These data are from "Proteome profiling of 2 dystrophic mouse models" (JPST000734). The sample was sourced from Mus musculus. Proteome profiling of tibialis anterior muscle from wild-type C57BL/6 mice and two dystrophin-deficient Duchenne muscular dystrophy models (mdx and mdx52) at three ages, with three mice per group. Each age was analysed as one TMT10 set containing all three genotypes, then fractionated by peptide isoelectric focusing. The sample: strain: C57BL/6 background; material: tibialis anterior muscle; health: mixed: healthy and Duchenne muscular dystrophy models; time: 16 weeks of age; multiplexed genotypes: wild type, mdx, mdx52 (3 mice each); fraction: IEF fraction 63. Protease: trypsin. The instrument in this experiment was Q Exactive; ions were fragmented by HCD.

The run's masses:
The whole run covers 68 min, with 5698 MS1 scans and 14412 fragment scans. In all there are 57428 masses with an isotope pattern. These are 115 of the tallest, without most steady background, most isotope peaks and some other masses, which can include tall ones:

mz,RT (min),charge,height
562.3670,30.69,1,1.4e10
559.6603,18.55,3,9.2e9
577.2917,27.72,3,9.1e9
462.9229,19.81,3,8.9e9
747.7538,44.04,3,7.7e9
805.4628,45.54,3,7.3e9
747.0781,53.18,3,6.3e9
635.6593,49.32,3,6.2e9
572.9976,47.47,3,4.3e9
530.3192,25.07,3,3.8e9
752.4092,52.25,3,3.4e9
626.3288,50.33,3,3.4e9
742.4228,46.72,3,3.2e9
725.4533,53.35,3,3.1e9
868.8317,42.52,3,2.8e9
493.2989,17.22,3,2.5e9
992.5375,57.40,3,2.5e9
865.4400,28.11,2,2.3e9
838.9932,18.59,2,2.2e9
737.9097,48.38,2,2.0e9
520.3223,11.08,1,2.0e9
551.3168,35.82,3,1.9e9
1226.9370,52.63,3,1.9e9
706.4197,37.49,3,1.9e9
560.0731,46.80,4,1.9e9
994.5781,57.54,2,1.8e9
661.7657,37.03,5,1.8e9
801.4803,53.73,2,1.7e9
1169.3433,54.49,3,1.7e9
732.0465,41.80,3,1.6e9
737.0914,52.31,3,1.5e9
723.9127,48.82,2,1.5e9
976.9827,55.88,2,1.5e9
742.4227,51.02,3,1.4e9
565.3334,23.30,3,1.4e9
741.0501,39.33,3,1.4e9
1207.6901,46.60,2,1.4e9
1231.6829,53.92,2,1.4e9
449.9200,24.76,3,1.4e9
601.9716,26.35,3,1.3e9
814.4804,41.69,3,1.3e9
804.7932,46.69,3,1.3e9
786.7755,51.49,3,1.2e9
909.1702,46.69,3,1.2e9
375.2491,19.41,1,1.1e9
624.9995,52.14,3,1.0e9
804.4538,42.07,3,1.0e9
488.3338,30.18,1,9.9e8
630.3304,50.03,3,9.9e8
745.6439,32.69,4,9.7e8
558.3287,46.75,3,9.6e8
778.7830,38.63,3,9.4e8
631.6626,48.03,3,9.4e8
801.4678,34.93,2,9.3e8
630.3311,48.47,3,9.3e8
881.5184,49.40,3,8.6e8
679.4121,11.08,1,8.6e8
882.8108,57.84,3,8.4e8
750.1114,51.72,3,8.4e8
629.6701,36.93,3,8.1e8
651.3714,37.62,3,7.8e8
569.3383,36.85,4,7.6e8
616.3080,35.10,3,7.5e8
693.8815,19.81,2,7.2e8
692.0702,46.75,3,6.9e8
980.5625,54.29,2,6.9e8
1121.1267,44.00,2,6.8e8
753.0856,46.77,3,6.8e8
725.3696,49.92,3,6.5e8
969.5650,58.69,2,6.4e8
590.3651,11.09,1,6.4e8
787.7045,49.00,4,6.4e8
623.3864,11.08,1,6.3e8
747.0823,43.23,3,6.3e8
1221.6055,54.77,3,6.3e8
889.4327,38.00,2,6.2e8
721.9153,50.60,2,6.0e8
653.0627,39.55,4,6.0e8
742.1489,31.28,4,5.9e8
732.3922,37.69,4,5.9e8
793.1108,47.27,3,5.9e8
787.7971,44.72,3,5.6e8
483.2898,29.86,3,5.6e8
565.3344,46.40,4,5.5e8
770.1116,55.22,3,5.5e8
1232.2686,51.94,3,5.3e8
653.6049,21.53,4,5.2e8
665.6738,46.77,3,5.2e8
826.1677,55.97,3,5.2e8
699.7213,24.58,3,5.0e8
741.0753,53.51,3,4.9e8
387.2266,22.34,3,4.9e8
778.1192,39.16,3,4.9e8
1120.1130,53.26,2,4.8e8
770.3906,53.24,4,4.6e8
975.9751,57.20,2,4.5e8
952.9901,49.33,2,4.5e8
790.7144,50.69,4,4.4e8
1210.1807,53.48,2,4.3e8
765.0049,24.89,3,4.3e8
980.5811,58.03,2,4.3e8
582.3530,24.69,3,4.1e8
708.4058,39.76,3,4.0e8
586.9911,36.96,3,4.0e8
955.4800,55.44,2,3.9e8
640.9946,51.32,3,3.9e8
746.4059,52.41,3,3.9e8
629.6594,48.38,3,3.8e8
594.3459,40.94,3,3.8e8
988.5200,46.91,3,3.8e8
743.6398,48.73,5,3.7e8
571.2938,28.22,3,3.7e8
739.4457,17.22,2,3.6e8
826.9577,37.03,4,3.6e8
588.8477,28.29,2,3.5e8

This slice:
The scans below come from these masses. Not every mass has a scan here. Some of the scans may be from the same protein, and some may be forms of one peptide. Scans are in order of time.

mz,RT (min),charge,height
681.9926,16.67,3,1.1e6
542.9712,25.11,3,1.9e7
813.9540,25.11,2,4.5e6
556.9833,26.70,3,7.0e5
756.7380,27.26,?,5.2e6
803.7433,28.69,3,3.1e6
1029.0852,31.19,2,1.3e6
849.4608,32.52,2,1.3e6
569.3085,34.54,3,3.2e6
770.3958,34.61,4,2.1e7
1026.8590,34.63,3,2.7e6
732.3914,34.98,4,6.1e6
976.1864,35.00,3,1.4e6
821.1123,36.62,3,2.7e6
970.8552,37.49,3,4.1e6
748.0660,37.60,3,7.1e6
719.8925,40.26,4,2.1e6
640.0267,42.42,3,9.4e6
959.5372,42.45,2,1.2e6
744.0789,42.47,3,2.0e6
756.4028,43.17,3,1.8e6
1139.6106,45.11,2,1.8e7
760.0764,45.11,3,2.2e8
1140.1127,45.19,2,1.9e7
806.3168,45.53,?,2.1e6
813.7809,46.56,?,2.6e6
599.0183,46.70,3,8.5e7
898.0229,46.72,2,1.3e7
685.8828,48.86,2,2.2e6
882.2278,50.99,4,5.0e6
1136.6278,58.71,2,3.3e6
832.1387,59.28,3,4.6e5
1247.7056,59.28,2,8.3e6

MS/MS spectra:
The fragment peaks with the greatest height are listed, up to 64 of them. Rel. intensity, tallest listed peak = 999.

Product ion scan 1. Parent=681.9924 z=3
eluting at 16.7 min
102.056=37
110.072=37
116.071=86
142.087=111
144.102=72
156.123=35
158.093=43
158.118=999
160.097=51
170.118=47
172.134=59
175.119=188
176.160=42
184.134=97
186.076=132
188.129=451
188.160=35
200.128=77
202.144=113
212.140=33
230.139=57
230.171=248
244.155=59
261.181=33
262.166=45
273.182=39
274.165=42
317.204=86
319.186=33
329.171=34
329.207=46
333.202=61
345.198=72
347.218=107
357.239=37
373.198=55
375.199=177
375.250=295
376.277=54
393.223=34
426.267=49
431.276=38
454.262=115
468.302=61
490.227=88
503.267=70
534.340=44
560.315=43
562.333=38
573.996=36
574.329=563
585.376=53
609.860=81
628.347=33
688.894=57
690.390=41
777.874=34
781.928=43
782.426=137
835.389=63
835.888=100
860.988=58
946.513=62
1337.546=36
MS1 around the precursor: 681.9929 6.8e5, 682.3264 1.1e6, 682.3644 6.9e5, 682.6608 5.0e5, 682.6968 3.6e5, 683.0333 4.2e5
First choice: [TMT6plex]-SHPRPAE[Methyl]EYEDDAER
How sure: speculative, 10%
Could also be: [TMT6plex]-SHPRPAEE[Methyl]YEDDAER (speculative, 10%); [TMT6plex]-SHPRPAEEYE[Methyl]DDAER (speculative, 10%)
Too few site-determining ions to place the modification firmly.
Identified fragments, assuming the first:
ion	m/z
cleaved tag	230.171
y1	175.119
y3	375.199
b2	454.262
b12^2+ iso1	835.888
y4	490.227
b1	317.204
b12^2+	835.389
a2	426.267
y1-17	158.093
b4-17	690.390
imm E	102.056
imm H	110.072
y11	1337.546
b11^2+	777.874

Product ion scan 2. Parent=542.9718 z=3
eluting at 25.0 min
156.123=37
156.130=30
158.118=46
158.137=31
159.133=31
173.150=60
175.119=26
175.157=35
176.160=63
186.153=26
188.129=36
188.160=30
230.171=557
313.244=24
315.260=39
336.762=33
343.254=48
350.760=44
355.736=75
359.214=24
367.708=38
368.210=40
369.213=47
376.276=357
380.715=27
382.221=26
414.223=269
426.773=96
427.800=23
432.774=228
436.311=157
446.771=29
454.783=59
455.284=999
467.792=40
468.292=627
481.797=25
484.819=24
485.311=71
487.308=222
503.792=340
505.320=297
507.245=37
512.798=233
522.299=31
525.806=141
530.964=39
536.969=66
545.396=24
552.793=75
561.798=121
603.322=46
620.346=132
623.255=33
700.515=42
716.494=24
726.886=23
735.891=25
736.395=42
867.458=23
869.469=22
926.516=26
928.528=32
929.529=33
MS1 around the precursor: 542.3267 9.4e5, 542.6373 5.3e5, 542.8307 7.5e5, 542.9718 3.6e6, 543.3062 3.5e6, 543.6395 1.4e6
First choice: [TMT6plex]-IK[TMT6plex]PGDDEK[TMT6plex], carrying a calcium ion in place of two protons (+37.947 Da) at an undetermined site
How sure: good, 90%
Could also be: -
Identified fragments:
ion	m/z
cleaved tag	230.171
y1	376.276
y2	505.320
y2-18	487.308
b6^2+	561.798
b6-18^2+	552.793
b5^2+	485.311
precursor-18^3+	536.969
b1	343.254
b2^2+	350.760
b2	700.515
a1	315.260
b4^2+	427.800

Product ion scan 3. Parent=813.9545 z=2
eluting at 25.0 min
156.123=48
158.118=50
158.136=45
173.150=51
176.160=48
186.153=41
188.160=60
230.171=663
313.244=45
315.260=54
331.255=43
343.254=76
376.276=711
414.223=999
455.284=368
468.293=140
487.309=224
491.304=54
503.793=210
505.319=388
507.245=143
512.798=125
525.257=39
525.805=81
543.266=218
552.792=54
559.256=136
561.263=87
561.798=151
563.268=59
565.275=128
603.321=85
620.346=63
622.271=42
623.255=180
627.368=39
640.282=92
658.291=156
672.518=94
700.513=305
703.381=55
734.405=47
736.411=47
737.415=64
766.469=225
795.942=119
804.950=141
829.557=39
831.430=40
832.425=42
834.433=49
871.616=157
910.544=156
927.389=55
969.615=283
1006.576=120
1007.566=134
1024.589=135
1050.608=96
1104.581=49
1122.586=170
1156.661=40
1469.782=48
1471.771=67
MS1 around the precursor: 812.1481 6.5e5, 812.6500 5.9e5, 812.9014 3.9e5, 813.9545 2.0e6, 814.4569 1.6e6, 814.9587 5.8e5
The same neutral mass as scan 2, at another charge and at about the same time. Recurring here: that scan's b1, b2, b6^2+, y1 and y2.
First choice: [TMT6plex]-IK[TMT6plex]PGDDEK[TMT6plex], carrying a calcium ion in place of two protons (+37.947 Da) at an undetermined site
How sure: good, 90%
Could also be: -
Identified fragments:
ion	m/z
y1	376.276
cleaved tag	230.171
y2	505.319
b2	700.513
b5	969.615
y2-18	487.309
b6	1122.586
y3	658.291
b6^2+	561.798
precursor-18^2+	804.950
a2	672.518
y3-18	640.282
b1	343.254
y6	927.389
a1	315.260
b6-18^2+	552.792
b6-18	1104.581
int(K[TMT6plex]PGD)	627.368

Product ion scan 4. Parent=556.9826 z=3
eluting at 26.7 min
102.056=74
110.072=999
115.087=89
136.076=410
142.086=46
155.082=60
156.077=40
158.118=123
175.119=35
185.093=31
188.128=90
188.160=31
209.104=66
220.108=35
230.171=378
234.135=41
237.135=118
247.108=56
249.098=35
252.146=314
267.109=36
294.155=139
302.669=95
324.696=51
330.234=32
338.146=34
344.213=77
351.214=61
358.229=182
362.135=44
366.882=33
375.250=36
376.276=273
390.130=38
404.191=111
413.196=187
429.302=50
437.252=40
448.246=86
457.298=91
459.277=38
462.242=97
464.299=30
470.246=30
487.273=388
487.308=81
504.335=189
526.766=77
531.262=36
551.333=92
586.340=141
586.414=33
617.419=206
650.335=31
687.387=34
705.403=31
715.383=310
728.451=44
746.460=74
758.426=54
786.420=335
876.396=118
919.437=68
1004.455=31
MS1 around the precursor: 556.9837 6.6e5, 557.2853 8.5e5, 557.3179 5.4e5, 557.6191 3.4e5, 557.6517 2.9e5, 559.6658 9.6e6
First choice: [TMT6plex]-NIEEAHEIQK[TMT6plex]
How sure: firm, 99%
Could also be: -
Identified fragments:
ion	m/z
imm H	110.072
cleaved tag	230.171
b5	786.420
b4	715.383
y1	376.276
y3	617.419
y2	504.335
b3	586.340
b6^2+	462.242
b2	457.298
y2-17	487.308
b1	344.213
b7^2+	526.766
imm E	102.056
y4	746.460
int(AH)	209.104
a5	758.426
a2	429.302
y4-18	728.451
int(HE)	267.109
int(HE-18)	249.098
int(EAH)	338.146
a4	687.387

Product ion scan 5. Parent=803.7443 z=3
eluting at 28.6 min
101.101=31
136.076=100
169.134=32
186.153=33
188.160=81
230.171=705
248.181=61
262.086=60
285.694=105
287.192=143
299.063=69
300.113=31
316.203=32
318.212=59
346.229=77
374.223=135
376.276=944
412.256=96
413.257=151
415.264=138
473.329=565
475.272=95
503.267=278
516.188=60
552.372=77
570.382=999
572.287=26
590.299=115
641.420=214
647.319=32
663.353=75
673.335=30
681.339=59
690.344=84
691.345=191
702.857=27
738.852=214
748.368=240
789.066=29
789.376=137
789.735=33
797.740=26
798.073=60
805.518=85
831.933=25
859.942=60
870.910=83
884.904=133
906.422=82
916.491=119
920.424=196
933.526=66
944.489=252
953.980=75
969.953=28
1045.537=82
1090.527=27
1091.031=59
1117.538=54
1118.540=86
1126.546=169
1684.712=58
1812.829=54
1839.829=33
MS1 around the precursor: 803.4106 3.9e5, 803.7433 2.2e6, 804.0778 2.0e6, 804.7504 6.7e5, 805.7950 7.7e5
First choice: [TMT6plex]-GSESTGPVTC[Carbamidomethyl]RDEYAPPK[TMT6plex]
How sure: firm, 99%
Could also be: -
Identified fragments:
ion	m/z
y3	570.382
y1	376.276
cleaved tag	230.171
y2	473.329
b3	503.267
b8	944.489
b6	748.368
b12^2+	738.852
y4	641.420
b15^2+	920.424
b5	691.345
b1	287.192
b2	374.223
b14^2+	884.904
y6-17	916.491
b4	590.299
y3^2+	285.694
imm Y	136.076
a3	475.272
b9	1045.537
a2	346.229
y3-18	552.372
y15^2+	953.980
a5	663.353
y6	933.526
precursor-17^3+	798.073
int(TC[Carbamidomethyl])	262.086
y13^2+	859.942
b11^2+	681.339
b15	1839.829
b5-18	673.335
b4-18	572.287
precursor-18^3+	797.740

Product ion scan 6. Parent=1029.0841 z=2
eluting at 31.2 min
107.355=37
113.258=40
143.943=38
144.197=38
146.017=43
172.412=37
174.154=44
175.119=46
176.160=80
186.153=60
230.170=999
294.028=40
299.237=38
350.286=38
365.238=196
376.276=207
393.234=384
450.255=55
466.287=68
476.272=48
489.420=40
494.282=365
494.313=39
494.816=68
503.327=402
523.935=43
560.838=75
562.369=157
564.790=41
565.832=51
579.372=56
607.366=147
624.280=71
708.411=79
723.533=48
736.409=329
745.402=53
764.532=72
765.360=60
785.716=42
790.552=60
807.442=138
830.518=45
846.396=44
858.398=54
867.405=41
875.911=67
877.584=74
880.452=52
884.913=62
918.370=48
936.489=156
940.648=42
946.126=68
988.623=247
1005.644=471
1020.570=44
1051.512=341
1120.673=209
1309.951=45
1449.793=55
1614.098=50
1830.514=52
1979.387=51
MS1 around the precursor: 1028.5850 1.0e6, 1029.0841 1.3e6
First choice: [TMT6plex]-YTIEAEN[Deamidated]QSGK[TMT6plex]K[TMT6plex] selected as M+1
How sure: good, 90%
Could also be: -
Identified fragments:
ion	m/z
cleaved tag	230.170
y5	1005.644
b1	393.234
b2	494.282
b7	1051.512
b4	736.409
y5-17	988.623
y6	1120.673
y1	376.276
a1	365.238
b6	936.489
b3	607.366
b5	807.442
a4	708.411
y6^2+	560.838
y4	877.584
a2	466.287
y3	790.552
a3	579.372
y9	1449.793
b2-18	476.272

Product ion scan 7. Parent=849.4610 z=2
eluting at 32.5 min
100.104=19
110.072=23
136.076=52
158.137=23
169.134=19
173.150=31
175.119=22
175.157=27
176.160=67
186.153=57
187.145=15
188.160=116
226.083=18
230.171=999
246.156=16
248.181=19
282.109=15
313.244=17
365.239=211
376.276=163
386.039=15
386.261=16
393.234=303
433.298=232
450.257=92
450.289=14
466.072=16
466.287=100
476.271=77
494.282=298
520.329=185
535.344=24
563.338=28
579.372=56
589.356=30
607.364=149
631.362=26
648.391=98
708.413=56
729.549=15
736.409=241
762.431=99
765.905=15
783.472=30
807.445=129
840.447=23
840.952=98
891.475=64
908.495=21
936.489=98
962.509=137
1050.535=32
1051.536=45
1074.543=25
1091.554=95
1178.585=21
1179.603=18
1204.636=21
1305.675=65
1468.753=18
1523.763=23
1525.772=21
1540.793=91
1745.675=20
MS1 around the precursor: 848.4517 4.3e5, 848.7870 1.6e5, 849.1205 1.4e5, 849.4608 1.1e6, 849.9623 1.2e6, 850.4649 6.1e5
First choice: [TMT6plex]-YTIEAENQSGK[TMT6plex]
How sure: firm, 99%
Could also be: -
Identified fragments:
ion	m/z
cleaved tag	230.171
b1	393.234
b2	494.282
b4	736.409
y2	433.298
a1	365.239
y3	520.329
y1	376.276
b3	607.364
y7	962.509
b5	807.445
a2	466.287
y5	762.431
b6	936.489
precursor-17^2+	840.952
y4	648.391
y8	1091.554
b2-18	476.271
y10	1305.675
y6	891.475
a4	708.413
a3	579.372
imm Y	136.076
b7	1050.535
b3-18	589.356
y4-17	631.362
precursor-18^2+	840.447
a6	908.495
b8	1178.585
y9	1204.636

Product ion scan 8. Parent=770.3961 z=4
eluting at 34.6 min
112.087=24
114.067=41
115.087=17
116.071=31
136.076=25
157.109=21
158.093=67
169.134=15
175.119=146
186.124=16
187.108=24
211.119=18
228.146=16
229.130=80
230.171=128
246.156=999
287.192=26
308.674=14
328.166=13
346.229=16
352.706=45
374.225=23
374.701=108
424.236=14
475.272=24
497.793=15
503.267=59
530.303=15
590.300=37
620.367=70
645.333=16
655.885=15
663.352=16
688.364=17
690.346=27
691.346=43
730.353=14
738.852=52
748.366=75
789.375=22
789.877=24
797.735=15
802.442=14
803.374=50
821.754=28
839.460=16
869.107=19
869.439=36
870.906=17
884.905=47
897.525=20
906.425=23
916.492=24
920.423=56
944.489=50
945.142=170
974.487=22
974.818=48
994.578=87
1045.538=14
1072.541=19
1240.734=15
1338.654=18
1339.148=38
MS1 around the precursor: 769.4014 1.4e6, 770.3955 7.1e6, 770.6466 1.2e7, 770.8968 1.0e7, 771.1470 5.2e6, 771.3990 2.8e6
Against scan 5, this peptide measures about 669.34 Da heavier. Shared peaks include that scan's b4, b5, b6, b8, b9, b12^2+, b14^2+ and b15^2+. Moved by the same mass, divided by the ion's charge: scan 5's y3^2+ to 620.367 (y9^2+ here).
First choice: [TMT6plex]-GSESTGPVTC[Carbamidomethyl]RDEYAPPK[TMT6plex]AE[Methyl]LDAR
How sure: fair, 70%
Could also be: [TMT6plex]-GSESTGPVTC[Carbamidomethyl]RDEYAPPK[TMT6plex]AELD[Methyl]AR (speculative, 15%)
Too few site-determining ions to place the modification firmly.
Identified fragments, assuming the first:
ion	m/z
y2	246.156
b22^3+	945.142
y1	175.119
cleaved tag	230.171
y2-17	229.130
b6	748.366
y9^2+	620.367
y1-17	158.093
b3	503.267
b15^2+	920.423
b12^2+	738.852
b8	944.489
b13^2+	803.374
b14^2+	884.905
b5	691.346
b4	590.300
b20^3+ iso1	869.439
b1	287.192
imm Y	136.076
a8	916.492
a3	475.272
imm R-17	112.087
b2	374.225
y1-18	157.109
int(PK[TMT6plex]AE[Methyl]LD)	897.525
b20^3+	869.107
y6	688.364
a5	663.352
y2-18	228.146
a2	346.229
y10^2+	655.885
b18^3+	797.735
b9	1045.538
b6-18	730.353

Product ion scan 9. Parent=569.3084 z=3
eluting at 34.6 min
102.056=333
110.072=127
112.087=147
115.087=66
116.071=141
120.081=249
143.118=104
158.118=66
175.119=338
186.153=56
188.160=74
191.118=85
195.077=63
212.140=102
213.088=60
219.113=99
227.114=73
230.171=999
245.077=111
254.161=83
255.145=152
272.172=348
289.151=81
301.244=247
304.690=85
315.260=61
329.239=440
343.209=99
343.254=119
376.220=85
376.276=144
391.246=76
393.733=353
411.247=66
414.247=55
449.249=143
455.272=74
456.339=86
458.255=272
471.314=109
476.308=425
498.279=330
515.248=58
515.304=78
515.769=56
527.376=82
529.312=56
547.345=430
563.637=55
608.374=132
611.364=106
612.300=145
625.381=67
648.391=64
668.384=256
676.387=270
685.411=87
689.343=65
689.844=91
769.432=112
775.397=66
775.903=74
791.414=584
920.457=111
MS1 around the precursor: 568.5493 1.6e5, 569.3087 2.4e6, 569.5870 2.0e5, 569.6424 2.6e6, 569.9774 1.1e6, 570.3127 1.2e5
First choice: [TMT6plex]-VFAEN[Deamidated]ETGLSRPR
How sure: firm, 99%
Could also be: -
Identified fragments:
ion	m/z
cleaved tag	230.171
b5	791.414
b1	329.239
b3	547.345
b2	476.308
y7^2+	393.733
y2	272.172
y1	175.119
imm E	102.056
y4-17	498.279
y8^2+	458.255
b4	676.387
y6-17	668.384
imm F	120.081
a1	301.244
y2-17	255.145
imm R-17	112.087
y8-18^2+	449.249
y7-17	769.432
b6	920.457
int(EN[Deamidated])	245.077
y5-17	611.364
y6^2+	343.209
int(FA)	219.113
y12^2+ iso1	689.844
y6	685.411
int(FA-28)	191.118
y2-18	254.161
y4	515.304
y3-17	411.247
y12^2+	689.343
a4	648.391
y9^2+	515.769
int(GLSR)	414.247
precursor-17^3+	563.637

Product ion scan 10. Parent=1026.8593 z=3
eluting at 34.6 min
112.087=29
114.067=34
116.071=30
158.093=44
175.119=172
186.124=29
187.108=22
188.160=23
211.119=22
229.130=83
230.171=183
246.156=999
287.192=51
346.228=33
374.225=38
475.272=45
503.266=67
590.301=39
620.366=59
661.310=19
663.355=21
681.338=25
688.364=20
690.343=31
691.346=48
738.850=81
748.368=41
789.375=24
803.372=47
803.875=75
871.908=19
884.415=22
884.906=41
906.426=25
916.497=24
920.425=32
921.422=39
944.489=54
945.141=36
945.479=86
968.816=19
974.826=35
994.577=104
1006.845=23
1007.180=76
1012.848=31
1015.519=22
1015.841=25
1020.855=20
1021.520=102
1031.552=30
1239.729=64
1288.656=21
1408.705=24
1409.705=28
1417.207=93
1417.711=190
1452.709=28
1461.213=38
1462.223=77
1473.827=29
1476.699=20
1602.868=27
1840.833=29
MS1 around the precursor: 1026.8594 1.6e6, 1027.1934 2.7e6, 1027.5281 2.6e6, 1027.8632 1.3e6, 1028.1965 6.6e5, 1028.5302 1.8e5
Relative to scan 5, the neutral mass is about 669.35 Da heavier. The peaks in common include that scan's b4, b5, b6, b8, b11^2+, b12^2+, b14^2+ and b15^2+. Shifted by that mass, divided by the ion's charge: that scan's y3 to 1239.729 (y9 here), y3^2+ to 620.366 (y9^2+ here), y6 to 1602.868 (y12 here), y15^2+ to 1288.656 (y21^2+ here).
First choice: [TMT6plex]-GSESTGPVTC[Carbamidomethyl]RDEYAPPK[TMT6plex]AE[Methyl]LDAR
How sure: fair, 70%
Could also be: [TMT6plex]-GSESTGPVTC[Carbamidomethyl]RDEYAPPK[TMT6plex]AELD[Methyl]AR (speculative, 15%)
Too few site-determining ions to place the modification firmly.
Identified fragments, assuming the first:
ion	m/z
y2	246.156
b22^2+ iso1	1417.711
cleaved tag	230.171
y1	175.119
b22^2+	1417.207
y2-17	229.130
b12^2+	738.850
b13^2+ iso1	803.875
b3	503.266
y9	1239.729
y9^2+	620.366
b8	944.489
b1	287.192
b5	691.346
b13^2+	803.372
a3	475.272
y1-17	158.093
b14^2+	884.906
b6	748.368
b4	590.301
b2	374.225
a2	346.228
b15^2+	920.425
imm R-17	112.087
y11	1473.827
y12	1602.868
b11^2+	681.338
b22-17^2+	1408.705
a8	916.497
y21^2+	1288.656
a5	663.355
precursor-18^3+	1020.855
y6	688.364
b12	1476.699

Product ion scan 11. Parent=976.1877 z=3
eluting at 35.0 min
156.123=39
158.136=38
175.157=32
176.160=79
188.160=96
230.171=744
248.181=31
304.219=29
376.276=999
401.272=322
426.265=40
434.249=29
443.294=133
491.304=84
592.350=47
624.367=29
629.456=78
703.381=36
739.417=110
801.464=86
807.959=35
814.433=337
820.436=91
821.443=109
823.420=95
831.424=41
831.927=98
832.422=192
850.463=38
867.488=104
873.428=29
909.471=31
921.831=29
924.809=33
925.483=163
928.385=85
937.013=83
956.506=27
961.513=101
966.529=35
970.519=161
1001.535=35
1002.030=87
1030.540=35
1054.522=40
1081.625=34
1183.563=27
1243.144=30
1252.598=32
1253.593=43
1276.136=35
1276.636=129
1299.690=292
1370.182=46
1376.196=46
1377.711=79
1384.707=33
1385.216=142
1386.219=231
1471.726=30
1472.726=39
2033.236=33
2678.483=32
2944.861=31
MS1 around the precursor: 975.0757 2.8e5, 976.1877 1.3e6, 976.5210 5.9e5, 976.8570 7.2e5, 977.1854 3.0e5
First choice: [TMT6plex]-GRPTPEITW[Dioxidation]SK[TMT6plex]EEGEFTDK[TMT6plex]
How sure: good, 90%
Could also be: -
Identified fragments:
ion	m/z
y1	376.276
cleaved tag	230.171
y10^2+	814.433
b9	1299.690
y6	925.483
precursor-17^3+	970.519
b2	443.294
y4	739.417
b6	867.488
y2	491.304
b12^2+	937.013
y3	592.350
y7	1054.522
b2-17	426.265
b6-17	850.463
int(SK[TMT6plex]EE)	703.381
y13^2+	1030.540
b18^2+	1276.136
b13^2+	1001.535
b8	1081.625
b4-17	624.367
b6^2+	434.249
y8	1183.563

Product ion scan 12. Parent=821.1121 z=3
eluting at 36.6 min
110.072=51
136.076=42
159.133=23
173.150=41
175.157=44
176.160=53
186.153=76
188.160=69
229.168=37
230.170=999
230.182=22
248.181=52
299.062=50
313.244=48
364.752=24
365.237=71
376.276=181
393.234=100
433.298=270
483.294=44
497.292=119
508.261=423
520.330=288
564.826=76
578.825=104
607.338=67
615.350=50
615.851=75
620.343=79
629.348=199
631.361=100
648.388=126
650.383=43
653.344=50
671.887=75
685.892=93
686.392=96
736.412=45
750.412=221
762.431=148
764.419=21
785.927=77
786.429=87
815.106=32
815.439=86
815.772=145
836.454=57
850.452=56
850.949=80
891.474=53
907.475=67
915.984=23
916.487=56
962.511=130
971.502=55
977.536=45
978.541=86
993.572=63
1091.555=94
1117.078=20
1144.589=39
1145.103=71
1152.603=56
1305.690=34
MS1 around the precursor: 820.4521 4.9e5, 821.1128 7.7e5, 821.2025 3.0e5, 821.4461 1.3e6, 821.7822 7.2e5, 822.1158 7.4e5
Relative to scan 7, this peptide measures about 763.41 Da heavier. Shared peaks include that scan's y2, y3, y4, y5, y6, y7, y8 and y10.
First choice: [TMT6plex]-YDAGK[TMT6plex]YTIEAENQSGK[TMT6plex]
How sure: firm, 99%
Could also be: -
Identified fragments:
ion	m/z
cleaved tag	230.170
b2	508.261
y3	520.330
y2	433.298
b9^2+	750.412
b7^2+	629.348
y1	376.276
y5	762.431
precursor-17^3+ iso1	815.772
y7	962.511
y4	648.388
b5^2+	497.292
b6^2+	578.825
y4-17	631.361
b1	393.234
b8^2+ iso1	686.392
y8	1091.555
b8^2+	685.892
b10^2+ iso1	786.429
precursor-17^3+	815.439
b11^2+ iso1	850.949
b7-18^2+	620.343
b10^2+	785.927
a1	365.237
b12^2+	907.475
b5	993.572
b11^2+	850.452
b13^2+	971.502
y6	891.474
y10^2+	653.344
y14^2+	977.536
imm Y	136.076
y10	1305.690
precursor-18^3+	815.106

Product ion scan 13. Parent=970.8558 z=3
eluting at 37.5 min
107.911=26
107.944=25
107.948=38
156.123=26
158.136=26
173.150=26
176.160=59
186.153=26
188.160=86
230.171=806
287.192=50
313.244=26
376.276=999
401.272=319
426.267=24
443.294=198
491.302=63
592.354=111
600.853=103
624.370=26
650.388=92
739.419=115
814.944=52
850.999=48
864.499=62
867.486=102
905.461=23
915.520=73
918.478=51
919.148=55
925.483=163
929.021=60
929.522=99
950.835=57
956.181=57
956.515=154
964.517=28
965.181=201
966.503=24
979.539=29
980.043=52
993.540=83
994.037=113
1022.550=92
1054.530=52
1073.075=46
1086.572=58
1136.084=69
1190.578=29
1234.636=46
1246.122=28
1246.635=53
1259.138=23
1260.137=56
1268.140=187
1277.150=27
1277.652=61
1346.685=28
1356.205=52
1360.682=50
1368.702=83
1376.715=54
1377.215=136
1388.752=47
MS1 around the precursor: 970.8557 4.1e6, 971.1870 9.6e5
Relative to scan 11, this peptide measures about 16.00 Da lighter. Shared peaks include that scan's b2, b6, y1, y2, y3, y4, y6 and y7. Shifted by that mass, divided by the ion's charge: that scan's b12^2+ to 929.021, b13^2+ to 993.540, b18^2+ to 1268.140, y13^2+ to 1022.550.
First choice: [TMT6plex]-GRPTPEITW[Oxidation]SK[TMT6plex]EEGEFTDK[TMT6plex]
How sure: tentative, 60%
Could also be: -
Identified fragments:
ion	m/z
y1	376.276
cleaved tag	230.171
precursor-17^3+	965.181
b2	443.294
b18^2+	1268.140
y6	925.483
y4	739.419
b13^2+ iso1	994.037
y3	592.354
b6	867.486
b12^2+ iso1	929.522
y13^2+	1022.550
b13^2+	993.540
y2	491.302
b11^2+	864.499
b12^2+	929.021
b15^2+	1086.572
y7	1054.530
b1	287.192
y17^2+	1234.636
b4-17	624.370
b2-17	426.267
b18-18^2+	1259.138

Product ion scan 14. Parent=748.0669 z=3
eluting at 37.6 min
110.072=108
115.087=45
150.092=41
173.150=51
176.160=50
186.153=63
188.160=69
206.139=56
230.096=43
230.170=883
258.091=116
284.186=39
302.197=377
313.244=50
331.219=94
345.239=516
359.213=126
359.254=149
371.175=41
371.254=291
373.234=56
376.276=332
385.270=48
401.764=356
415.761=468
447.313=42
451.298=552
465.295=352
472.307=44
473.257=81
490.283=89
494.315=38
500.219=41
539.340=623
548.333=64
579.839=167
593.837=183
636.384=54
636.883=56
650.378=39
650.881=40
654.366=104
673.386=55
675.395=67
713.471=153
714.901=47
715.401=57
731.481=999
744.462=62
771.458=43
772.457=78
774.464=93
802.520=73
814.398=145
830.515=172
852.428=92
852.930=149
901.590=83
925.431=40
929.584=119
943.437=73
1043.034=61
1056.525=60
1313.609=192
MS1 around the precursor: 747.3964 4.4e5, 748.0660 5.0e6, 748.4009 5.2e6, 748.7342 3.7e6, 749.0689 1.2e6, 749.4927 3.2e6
First choice: [TMT6plex]-ENK[TMT6plex]VPC[Carbamidomethyl]LEC[Carbamidomethyl]N[Deamidated]YK[TMT6plex]
How sure: firm, 99%
Could also be: -
Identified fragments:
ion	m/z
cleaved tag	230.170
y2	539.340
b3^2+	415.761
b4^2+	465.295
y1	376.276
y8	1313.609
b6^2+	593.837
b3	830.515
y1-17	359.254
b10^2+ iso1	852.930
y4	814.398
b1	359.213
b4	929.584
y3	654.366
a1	331.219
b10^2+	852.428
a4	901.590
b2	473.257
y5	943.437
a3	802.520
y6	1056.525
b8^2+ iso1	715.401
b8^2+	714.901
int(PC[Carbamidomethyl]L)	371.175
int(PC[Carbamidomethyl]LE)	500.219
y5-18	925.431
b7^2+ iso1	650.881
b7^2+	650.378

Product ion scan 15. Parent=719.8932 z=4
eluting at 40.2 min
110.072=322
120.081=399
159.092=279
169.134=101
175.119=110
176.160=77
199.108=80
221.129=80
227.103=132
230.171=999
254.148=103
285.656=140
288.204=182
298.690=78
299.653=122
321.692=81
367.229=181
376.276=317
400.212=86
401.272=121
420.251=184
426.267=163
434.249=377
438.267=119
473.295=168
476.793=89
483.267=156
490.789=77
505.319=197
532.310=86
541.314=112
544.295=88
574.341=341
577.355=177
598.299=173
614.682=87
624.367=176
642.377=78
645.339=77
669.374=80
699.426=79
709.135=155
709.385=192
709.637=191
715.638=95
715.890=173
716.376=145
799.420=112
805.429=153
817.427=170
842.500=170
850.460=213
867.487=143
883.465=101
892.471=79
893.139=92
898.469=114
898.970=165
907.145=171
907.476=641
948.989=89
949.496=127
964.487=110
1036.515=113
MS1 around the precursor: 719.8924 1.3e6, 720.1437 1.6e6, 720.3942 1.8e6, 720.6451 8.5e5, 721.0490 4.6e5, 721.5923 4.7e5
Relative to scan 11, this peptide measures about 50.00 Da lighter. Recurring here: scan 11's b6, b6^2+ and y1.
First choice: [TMT6plex]-GRPTPEITWSK[TMT6plex]EEGEFTD[Dehydrated]K[TMT6plex]
How sure: good, 90%
Could also be: -
Identified fragments:
ion	m/z
cleaved tag	230.171
y6	907.476
imm F	120.081
b6^2+	434.249
y3	574.341
y1	376.276
imm W	159.092
y5	850.460
b4-17	624.367
precursor-17^4+ iso1	715.890
y2	473.295
y11^2+ iso1	898.970
b2-17	426.267
y10^2+	805.429
b6	867.487
y12^2+ iso1	949.496
y11^2+	898.469
y7	1036.515
b8^2+	541.314
precursor-17^4+	715.638
y12^2+	948.989
b8-18^2+	532.310
b7^2+	490.789

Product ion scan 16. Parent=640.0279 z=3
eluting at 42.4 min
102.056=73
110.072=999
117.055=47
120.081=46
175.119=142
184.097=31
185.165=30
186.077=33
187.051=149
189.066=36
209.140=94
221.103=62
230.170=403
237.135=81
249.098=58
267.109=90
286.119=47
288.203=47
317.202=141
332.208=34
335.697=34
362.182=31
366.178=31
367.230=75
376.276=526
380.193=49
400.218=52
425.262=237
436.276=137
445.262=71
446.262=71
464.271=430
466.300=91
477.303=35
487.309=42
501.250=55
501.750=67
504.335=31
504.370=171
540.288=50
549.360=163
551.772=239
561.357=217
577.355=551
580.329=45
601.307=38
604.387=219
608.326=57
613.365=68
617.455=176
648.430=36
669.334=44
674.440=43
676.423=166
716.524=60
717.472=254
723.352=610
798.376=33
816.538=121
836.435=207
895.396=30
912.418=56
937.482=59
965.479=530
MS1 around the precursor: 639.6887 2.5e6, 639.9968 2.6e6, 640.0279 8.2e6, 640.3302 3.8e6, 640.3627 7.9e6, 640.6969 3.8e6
First choice: [TMT6plex]-TNYDIEHVIK[Succinyl]K[TMT6plex]
How sure: good, 85%
Could also be: -
Identified fragments:
ion	m/z
imm H	110.072
b4	723.352
b6	965.479
y1	376.276
cleaved tag	230.170
y3	717.472
b7^2+	551.772
y2	604.387
b5	836.435
y4	816.538
int(HV-28)	209.140
int(EH)	267.109
int(HV)	237.135
imm E	102.056
b2	445.262
a6	937.482
int(EH-18)	249.098
b3	608.326
int(IEH)	380.193
a3	580.329
b8^2+	601.307
y5^2+	477.303
int(EHV)	366.178
int(IEH-18)	362.182

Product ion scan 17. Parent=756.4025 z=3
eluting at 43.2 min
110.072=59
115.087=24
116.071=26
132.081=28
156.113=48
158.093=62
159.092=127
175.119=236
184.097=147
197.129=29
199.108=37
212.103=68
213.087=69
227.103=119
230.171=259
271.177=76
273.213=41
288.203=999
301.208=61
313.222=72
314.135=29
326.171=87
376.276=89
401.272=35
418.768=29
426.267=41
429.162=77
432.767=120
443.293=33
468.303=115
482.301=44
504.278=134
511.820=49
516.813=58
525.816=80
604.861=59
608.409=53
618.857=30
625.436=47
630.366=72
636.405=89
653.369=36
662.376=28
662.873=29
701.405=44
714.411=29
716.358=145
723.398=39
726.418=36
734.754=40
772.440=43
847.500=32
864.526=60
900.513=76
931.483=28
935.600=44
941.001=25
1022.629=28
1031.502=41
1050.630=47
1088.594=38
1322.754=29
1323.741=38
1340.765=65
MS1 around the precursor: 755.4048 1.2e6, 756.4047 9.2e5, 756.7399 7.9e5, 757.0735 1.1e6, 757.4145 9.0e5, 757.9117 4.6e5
First choice: [TMT6plex]-GRPIPNVSWSK[Succinyl]PDTDLR
How sure: good, 90%
Could also be: -
Identified fragments:
ion	m/z
y2	288.203
cleaved tag	230.171
y1	175.119
y6	716.358
y4	504.278
imm W	159.092
b6^2+	432.767
b4-17	636.405
int(K[Succinyl]P)	326.171
b8^2+	525.816
int(PDTD)	429.162
y2-17	271.177
int(PD)	213.087
int(PN)	212.103
y1-17	158.093
b6	864.526
b8-18^2+	516.813
b8	1050.630
b7^2+	482.301
b2-17	426.267
y8	1031.502
b10	1323.741
b10-18^2+	653.369
b2	443.293
b6-17	847.500
b9^2+	618.857
b10^2+ iso1	662.873
int(PDT)	314.135
a8	1022.629
b10^2+	662.376

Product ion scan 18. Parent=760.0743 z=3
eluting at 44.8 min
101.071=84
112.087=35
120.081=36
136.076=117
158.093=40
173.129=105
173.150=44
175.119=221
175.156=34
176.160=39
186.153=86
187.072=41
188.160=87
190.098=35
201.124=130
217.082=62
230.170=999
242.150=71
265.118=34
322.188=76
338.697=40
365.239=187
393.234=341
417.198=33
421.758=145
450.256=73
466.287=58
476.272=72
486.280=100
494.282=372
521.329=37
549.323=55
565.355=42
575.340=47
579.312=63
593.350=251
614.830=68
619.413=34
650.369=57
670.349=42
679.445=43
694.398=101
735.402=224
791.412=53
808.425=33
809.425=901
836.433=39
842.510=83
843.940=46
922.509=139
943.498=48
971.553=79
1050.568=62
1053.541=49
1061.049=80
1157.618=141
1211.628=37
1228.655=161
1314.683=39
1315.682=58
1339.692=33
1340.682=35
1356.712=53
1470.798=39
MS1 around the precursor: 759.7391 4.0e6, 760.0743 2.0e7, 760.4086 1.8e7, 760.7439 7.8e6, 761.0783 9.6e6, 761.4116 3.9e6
First choice: [TMT6plex]-YTVTDLQAGEEYK[TMT6plex]FR
How sure: firm, 99%
Could also be: -
Identified fragments:
ion	m/z
cleaved tag	230.170
b5	809.425
b2	494.282
b1	393.234
b3	593.350
y10^2+	735.402
y1	175.119
a1	365.239
y8	1228.655
y4^2+	421.758
y7	1157.618
b6	922.509
int(TV)	201.124
imm Y	136.076
int(TV-28)	173.129
b4	694.398
y5^2+	486.280
imm Q	101.071
y4	842.510
y5	971.553
y2	322.188
b2-18	476.272
int(LQ)	242.150
y8^2+	614.830
y7^2+	579.312
int(TD)	217.082
b7	1050.568
a2	466.287
int(EYK[TMT6plex])	650.369
b5-18	791.412
y9	1356.712
y14^2+	943.498
b3-18	575.340
y3	679.445
a3	565.355
y9-17^2+	670.349
int(GE)	187.072
y1-17	158.093
int(YK[TMT6plex])	521.329
y8-17	1211.628
imm F	120.081
imm R-17	112.087
y9-17	1339.692
int(TVTD)	417.198

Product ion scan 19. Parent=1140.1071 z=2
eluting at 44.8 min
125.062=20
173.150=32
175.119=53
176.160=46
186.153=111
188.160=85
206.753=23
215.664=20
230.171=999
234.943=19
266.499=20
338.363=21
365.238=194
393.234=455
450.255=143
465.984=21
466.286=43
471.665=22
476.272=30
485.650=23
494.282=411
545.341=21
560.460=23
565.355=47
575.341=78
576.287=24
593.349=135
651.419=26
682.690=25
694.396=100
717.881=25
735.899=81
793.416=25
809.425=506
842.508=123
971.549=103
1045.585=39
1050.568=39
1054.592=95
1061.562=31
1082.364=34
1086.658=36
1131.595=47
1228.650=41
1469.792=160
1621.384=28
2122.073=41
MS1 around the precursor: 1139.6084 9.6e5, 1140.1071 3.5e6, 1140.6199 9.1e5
First choice: [TMT6plex]-YTVTDLQAGEEYK[TMT6plex]FR selected as M+1
How sure: good, 90%
Could also be: -
Identified fragments:
ion	m/z
cleaved tag	230.171
b5	809.425
b1	393.234
b2	494.282
a1	365.238
y10	1469.792
b3	593.349
y4	842.508
y5	971.549
b4	694.396
b3-18	575.341
y1	175.119
a3	565.355
a2	466.286
y8	1228.650
b7	1050.568
b2-18	476.272

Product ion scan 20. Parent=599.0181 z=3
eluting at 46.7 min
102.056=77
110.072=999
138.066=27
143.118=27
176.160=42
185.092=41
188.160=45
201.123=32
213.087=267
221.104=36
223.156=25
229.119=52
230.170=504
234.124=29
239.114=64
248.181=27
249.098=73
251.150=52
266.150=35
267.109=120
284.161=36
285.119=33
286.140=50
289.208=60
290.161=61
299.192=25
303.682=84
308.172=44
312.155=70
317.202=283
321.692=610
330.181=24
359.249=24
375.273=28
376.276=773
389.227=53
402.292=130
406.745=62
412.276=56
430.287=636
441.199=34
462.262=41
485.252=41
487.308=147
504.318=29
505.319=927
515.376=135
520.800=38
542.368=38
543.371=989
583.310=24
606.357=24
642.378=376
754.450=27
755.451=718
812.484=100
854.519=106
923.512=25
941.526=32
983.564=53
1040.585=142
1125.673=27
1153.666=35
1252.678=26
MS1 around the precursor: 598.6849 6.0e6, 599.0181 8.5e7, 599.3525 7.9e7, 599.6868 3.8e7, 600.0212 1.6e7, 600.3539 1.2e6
First choice: [TMT6plex]-SLLPDVEGLHEK[TMT6plex]
How sure: firm, 99%
Could also be: -
Identified fragments:
ion	m/z
imm H	110.072
b3	543.371
y2	505.319
y1	376.276
b5	755.451
b2	430.287
y3^2+	321.692
cleaved tag	230.170
y3	642.378
b1	317.202
int(PD)	213.087
y2-18	487.308
b8	1040.585
a3	515.376
a2	402.292
int(HE)	267.109
b6	854.519
y5	812.484
imm E	102.056
int(HE-18)	249.098
int(PDV)	312.155
int(HE-28)	239.114
y5^2+	406.745
a1	289.208
b2-18	412.276
b7	983.564
int(LH)	251.150
int(VE)	229.119
int(VEG)	286.140
int(GLH)	308.172
y6-18^2+	462.262
int(PD-28)	185.092
y7^2+	520.800
b9	1153.666
int(PDVE)	441.199
y6	941.526
int(VE-28)	201.123
a9	1125.673
y9	1252.678
int(LH-28)	223.156
y6-18	923.512
y1-17	359.249

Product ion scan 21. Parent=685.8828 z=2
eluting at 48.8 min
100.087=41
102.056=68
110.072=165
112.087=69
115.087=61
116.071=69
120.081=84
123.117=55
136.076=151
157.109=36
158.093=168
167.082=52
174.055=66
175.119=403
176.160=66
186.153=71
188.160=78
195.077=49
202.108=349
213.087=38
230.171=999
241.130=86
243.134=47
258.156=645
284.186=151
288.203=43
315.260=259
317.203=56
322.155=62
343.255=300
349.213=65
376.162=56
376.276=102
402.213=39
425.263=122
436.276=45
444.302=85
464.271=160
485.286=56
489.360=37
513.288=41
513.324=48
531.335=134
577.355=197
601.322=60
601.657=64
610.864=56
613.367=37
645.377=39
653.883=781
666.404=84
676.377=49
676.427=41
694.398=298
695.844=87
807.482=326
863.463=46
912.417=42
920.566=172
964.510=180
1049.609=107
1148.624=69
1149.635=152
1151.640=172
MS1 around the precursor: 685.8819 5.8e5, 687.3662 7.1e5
First choice: [TMT6plex]-ITSYLLEM[Oxidation]R
How sure: firm, 99%
Could also be: -
Identified fragments:
ion	m/z
cleaved tag	230.171
precursor-64^2+	653.883
y2-64	258.156
y1	175.119
b5	807.482
b1	343.255
b4	694.398
a1	315.260
y8-64	964.510
b6	920.566
y1-17	158.093
imm Y	136.076
b3	531.335
b7	1049.609
b2	444.302
a4	666.404
imm R-17	112.087
imm E	102.056
y2	322.155
b3-18	513.324
y7-64	863.463
y5-64	613.367
y1-18	157.109

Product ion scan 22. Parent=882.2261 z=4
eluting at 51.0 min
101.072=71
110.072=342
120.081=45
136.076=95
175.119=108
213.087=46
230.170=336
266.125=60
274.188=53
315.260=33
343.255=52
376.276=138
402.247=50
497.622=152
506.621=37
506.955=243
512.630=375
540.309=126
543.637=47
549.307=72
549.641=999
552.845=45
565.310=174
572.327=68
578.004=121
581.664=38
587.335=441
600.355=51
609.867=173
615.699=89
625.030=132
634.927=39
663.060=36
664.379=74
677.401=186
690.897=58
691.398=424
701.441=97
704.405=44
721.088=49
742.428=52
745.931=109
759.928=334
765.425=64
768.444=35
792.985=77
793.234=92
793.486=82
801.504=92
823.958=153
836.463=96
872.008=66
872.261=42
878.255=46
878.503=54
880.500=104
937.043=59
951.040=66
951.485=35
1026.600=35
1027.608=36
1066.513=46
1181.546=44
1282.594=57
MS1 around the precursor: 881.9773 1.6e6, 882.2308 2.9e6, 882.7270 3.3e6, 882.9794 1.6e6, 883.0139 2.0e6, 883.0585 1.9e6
First choice: [TMT6plex]-IQEFK[TMT6plex]GGYHQLIIASVTDDDATVYQVR selected as M+1
How sure: firm, 99%
Could also be: -
Identified fragments:
ion	m/z
b10^3+	549.641
b11^3+	587.335
b8^2+	691.398
imm H	110.072
cleaved tag	230.170
b9^2+	759.928
b9^3+	506.955
y4	565.310
b7^2+	609.867
b10^2+	823.958
b12^3+	625.030
y1	175.119
b11^2+	880.500
y7	836.463
imm Y	136.076
y5	664.379
imm Q	101.072
y6	765.425
int(HQ)	266.125
b12^2+	937.043
y11	1282.594
y2	274.188
b1	343.255
b3	600.355
y3	402.247
y9	1066.513
b5^2+	552.845
imm F	120.081
y10	1181.546
y8	951.485
a1	315.260

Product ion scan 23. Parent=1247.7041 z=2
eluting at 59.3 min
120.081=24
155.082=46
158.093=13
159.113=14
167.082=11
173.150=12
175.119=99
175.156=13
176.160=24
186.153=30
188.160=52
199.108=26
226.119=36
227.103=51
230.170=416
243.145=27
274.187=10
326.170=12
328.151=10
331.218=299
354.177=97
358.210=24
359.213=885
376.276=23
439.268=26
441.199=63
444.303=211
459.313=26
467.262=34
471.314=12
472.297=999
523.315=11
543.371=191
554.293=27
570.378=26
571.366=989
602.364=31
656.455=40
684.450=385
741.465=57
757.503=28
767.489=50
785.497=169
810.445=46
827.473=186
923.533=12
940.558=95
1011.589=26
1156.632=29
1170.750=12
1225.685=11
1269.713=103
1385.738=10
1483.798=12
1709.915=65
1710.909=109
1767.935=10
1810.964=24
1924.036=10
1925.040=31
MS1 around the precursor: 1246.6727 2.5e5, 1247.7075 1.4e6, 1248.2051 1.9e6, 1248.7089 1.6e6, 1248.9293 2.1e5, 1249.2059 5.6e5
First choice: [TMT6plex]-ELVITPEVDLSEIPGAQISVR
How sure: firm, 99%
Could also be: -
Identified fragments:
ion	m/z
b2	472.297
b3	571.366
b1	359.213
cleaved tag	230.170
b4	684.450
a1	331.218
a2	444.303
a3	543.371
y8	827.473
b5	785.497
y16 iso1	1710.909
y12	1269.713
y1	175.119
int(PGAQ)	354.177
y9	940.558
y16	1709.915
int(PEVD)	441.199
int(PE)	227.103
b5-18	767.489
int(PG)	155.082
y8-17	810.445
a4	656.455
int(PGA)	226.119
int(PGAQI)	467.262
y5	602.364
y11	1156.632
a5	757.503
int(PGAQIS)	554.293
b7	1011.589
int(TP)	199.108
y17	1810.964
y1-17	158.093
int(PEV)	326.170
y9-17	923.533
b9	1225.685
y2	274.187
y18	1924.036
int(TPE)	328.151

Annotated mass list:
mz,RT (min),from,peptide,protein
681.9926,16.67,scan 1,[TMT6plex]-SHPRPAE[Methyl]EYEDDAER (only a guess),"Ttn, if the peptide is right"
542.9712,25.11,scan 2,"[TMT6plex]-IK[TMT6plex]PGDDEK[TMT6plex] and a calcium ion in place of two protons (+37.947 Da), position not fixed by the fragments",Ttn
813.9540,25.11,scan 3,"[TMT6plex]-IK[TMT6plex]PGDDEK[TMT6plex] and a calcium ion in place of two protons (+37.947 Da), position not fixed by the fragments",Ttn
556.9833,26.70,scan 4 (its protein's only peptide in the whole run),[TMT6plex]-NIEEAHEIQK[TMT6plex],Syne2 (rests on one peptide)
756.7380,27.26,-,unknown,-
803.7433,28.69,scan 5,[TMT6plex]-GSESTGPVTC[Carbamidomethyl]RDEYAPPK[TMT6plex],Ttn
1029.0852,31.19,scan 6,[TMT6plex]-YTIEAEN[Deamidated]QSGK[TMT6plex]K[TMT6plex] selected as M+1,Ttn
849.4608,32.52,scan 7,[TMT6plex]-YTIEAENQSGK[TMT6plex],Ttn
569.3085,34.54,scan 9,[TMT6plex]-VFAEN[Deamidated]ETGLSRPR,Ttn
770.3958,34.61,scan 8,[TMT6plex]-GSESTGPVTC[Carbamidomethyl]RDEYAPPK[TMT6plex]AE[Methyl]LDAR (site uncertain),Ttn
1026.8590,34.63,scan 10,[TMT6plex]-GSESTGPVTC[Carbamidomethyl]RDEYAPPK[TMT6plex]AE[Methyl]LDAR (site uncertain),Ttn
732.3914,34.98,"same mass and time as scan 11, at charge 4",[TMT6plex]-GRPTPEITW[Dioxidation]SK[TMT6plex]EEGEFTDK[TMT6plex],Ttn
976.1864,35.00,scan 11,[TMT6plex]-GRPTPEITW[Dioxidation]SK[TMT6plex]EEGEFTDK[TMT6plex],Ttn
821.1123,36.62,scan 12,[TMT6plex]-YDAGK[TMT6plex]YTIEAENQSGK[TMT6plex],Ttn
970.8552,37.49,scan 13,[TMT6plex]-GRPTPEITW[Oxidation]SK[TMT6plex]EEGEFTDK[TMT6plex] (uncertain),"Ttn, if the peptide is right"
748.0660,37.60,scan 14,[TMT6plex]-ENK[TMT6plex]VPC[Carbamidomethyl]LEC[Carbamidomethyl]N[Deamidated]YK[TMT6plex],Ttn
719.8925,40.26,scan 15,[TMT6plex]-GRPTPEITWSK[TMT6plex]EEGEFTD[Dehydrated]K[TMT6plex],Ttn
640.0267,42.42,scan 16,[TMT6plex]-TNYDIEHVIK[Succinyl]K[TMT6plex],Anxa6
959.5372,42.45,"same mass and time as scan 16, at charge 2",[TMT6plex]-TNYDIEHVIK[Succinyl]K[TMT6plex],Anxa6
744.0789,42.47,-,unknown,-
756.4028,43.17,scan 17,[TMT6plex]-GRPIPNVSWSK[Succinyl]PDTDLR,Ttn
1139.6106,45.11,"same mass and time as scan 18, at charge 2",[TMT6plex]-YTVTDLQAGEEYK[TMT6plex]FR,Ttn
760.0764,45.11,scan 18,[TMT6plex]-YTVTDLQAGEEYK[TMT6plex]FR,Ttn
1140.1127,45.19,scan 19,[TMT6plex]-YTVTDLQAGEEYK[TMT6plex]FR selected as M+1,Ttn
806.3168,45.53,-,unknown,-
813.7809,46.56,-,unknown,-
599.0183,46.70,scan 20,[TMT6plex]-SLLPDVEGLHEK[TMT6plex],Lama4
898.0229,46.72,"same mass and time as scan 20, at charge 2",[TMT6plex]-SLLPDVEGLHEK[TMT6plex],Lama4
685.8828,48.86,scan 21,[TMT6plex]-ITSYLLEM[Oxidation]R,Ttn
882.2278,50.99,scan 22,[TMT6plex]-IQEFK[TMT6plex]GGYHQLIIASVTDDDATVYQVR selected as M+1,Ttn
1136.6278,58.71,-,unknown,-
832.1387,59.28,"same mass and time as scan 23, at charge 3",[TMT6plex]-ELVITPEVDLSEIPGAQISVR,Ttn
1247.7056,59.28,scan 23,[TMT6plex]-ELVITPEVDLSEIPGAQISVR,Ttn

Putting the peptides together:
- Scans 2, 3, 5, 6, 7, 8, 9, 10, 11, 12, 14, 15, 17, 18, 19, 21, 22 and 23: 14 peptides of Titin (Ttn, A2ASS6). These scans cover residues 25839-25857, 28001-28017, 29345-29365, 30102-30116, 30366-30374, 30679-30690, 30817-30840, 31299-31315, 32294-32306, 32766-32792 and 33518-33525 of its 35213 residues. Scans 1 and 13 may belong here too.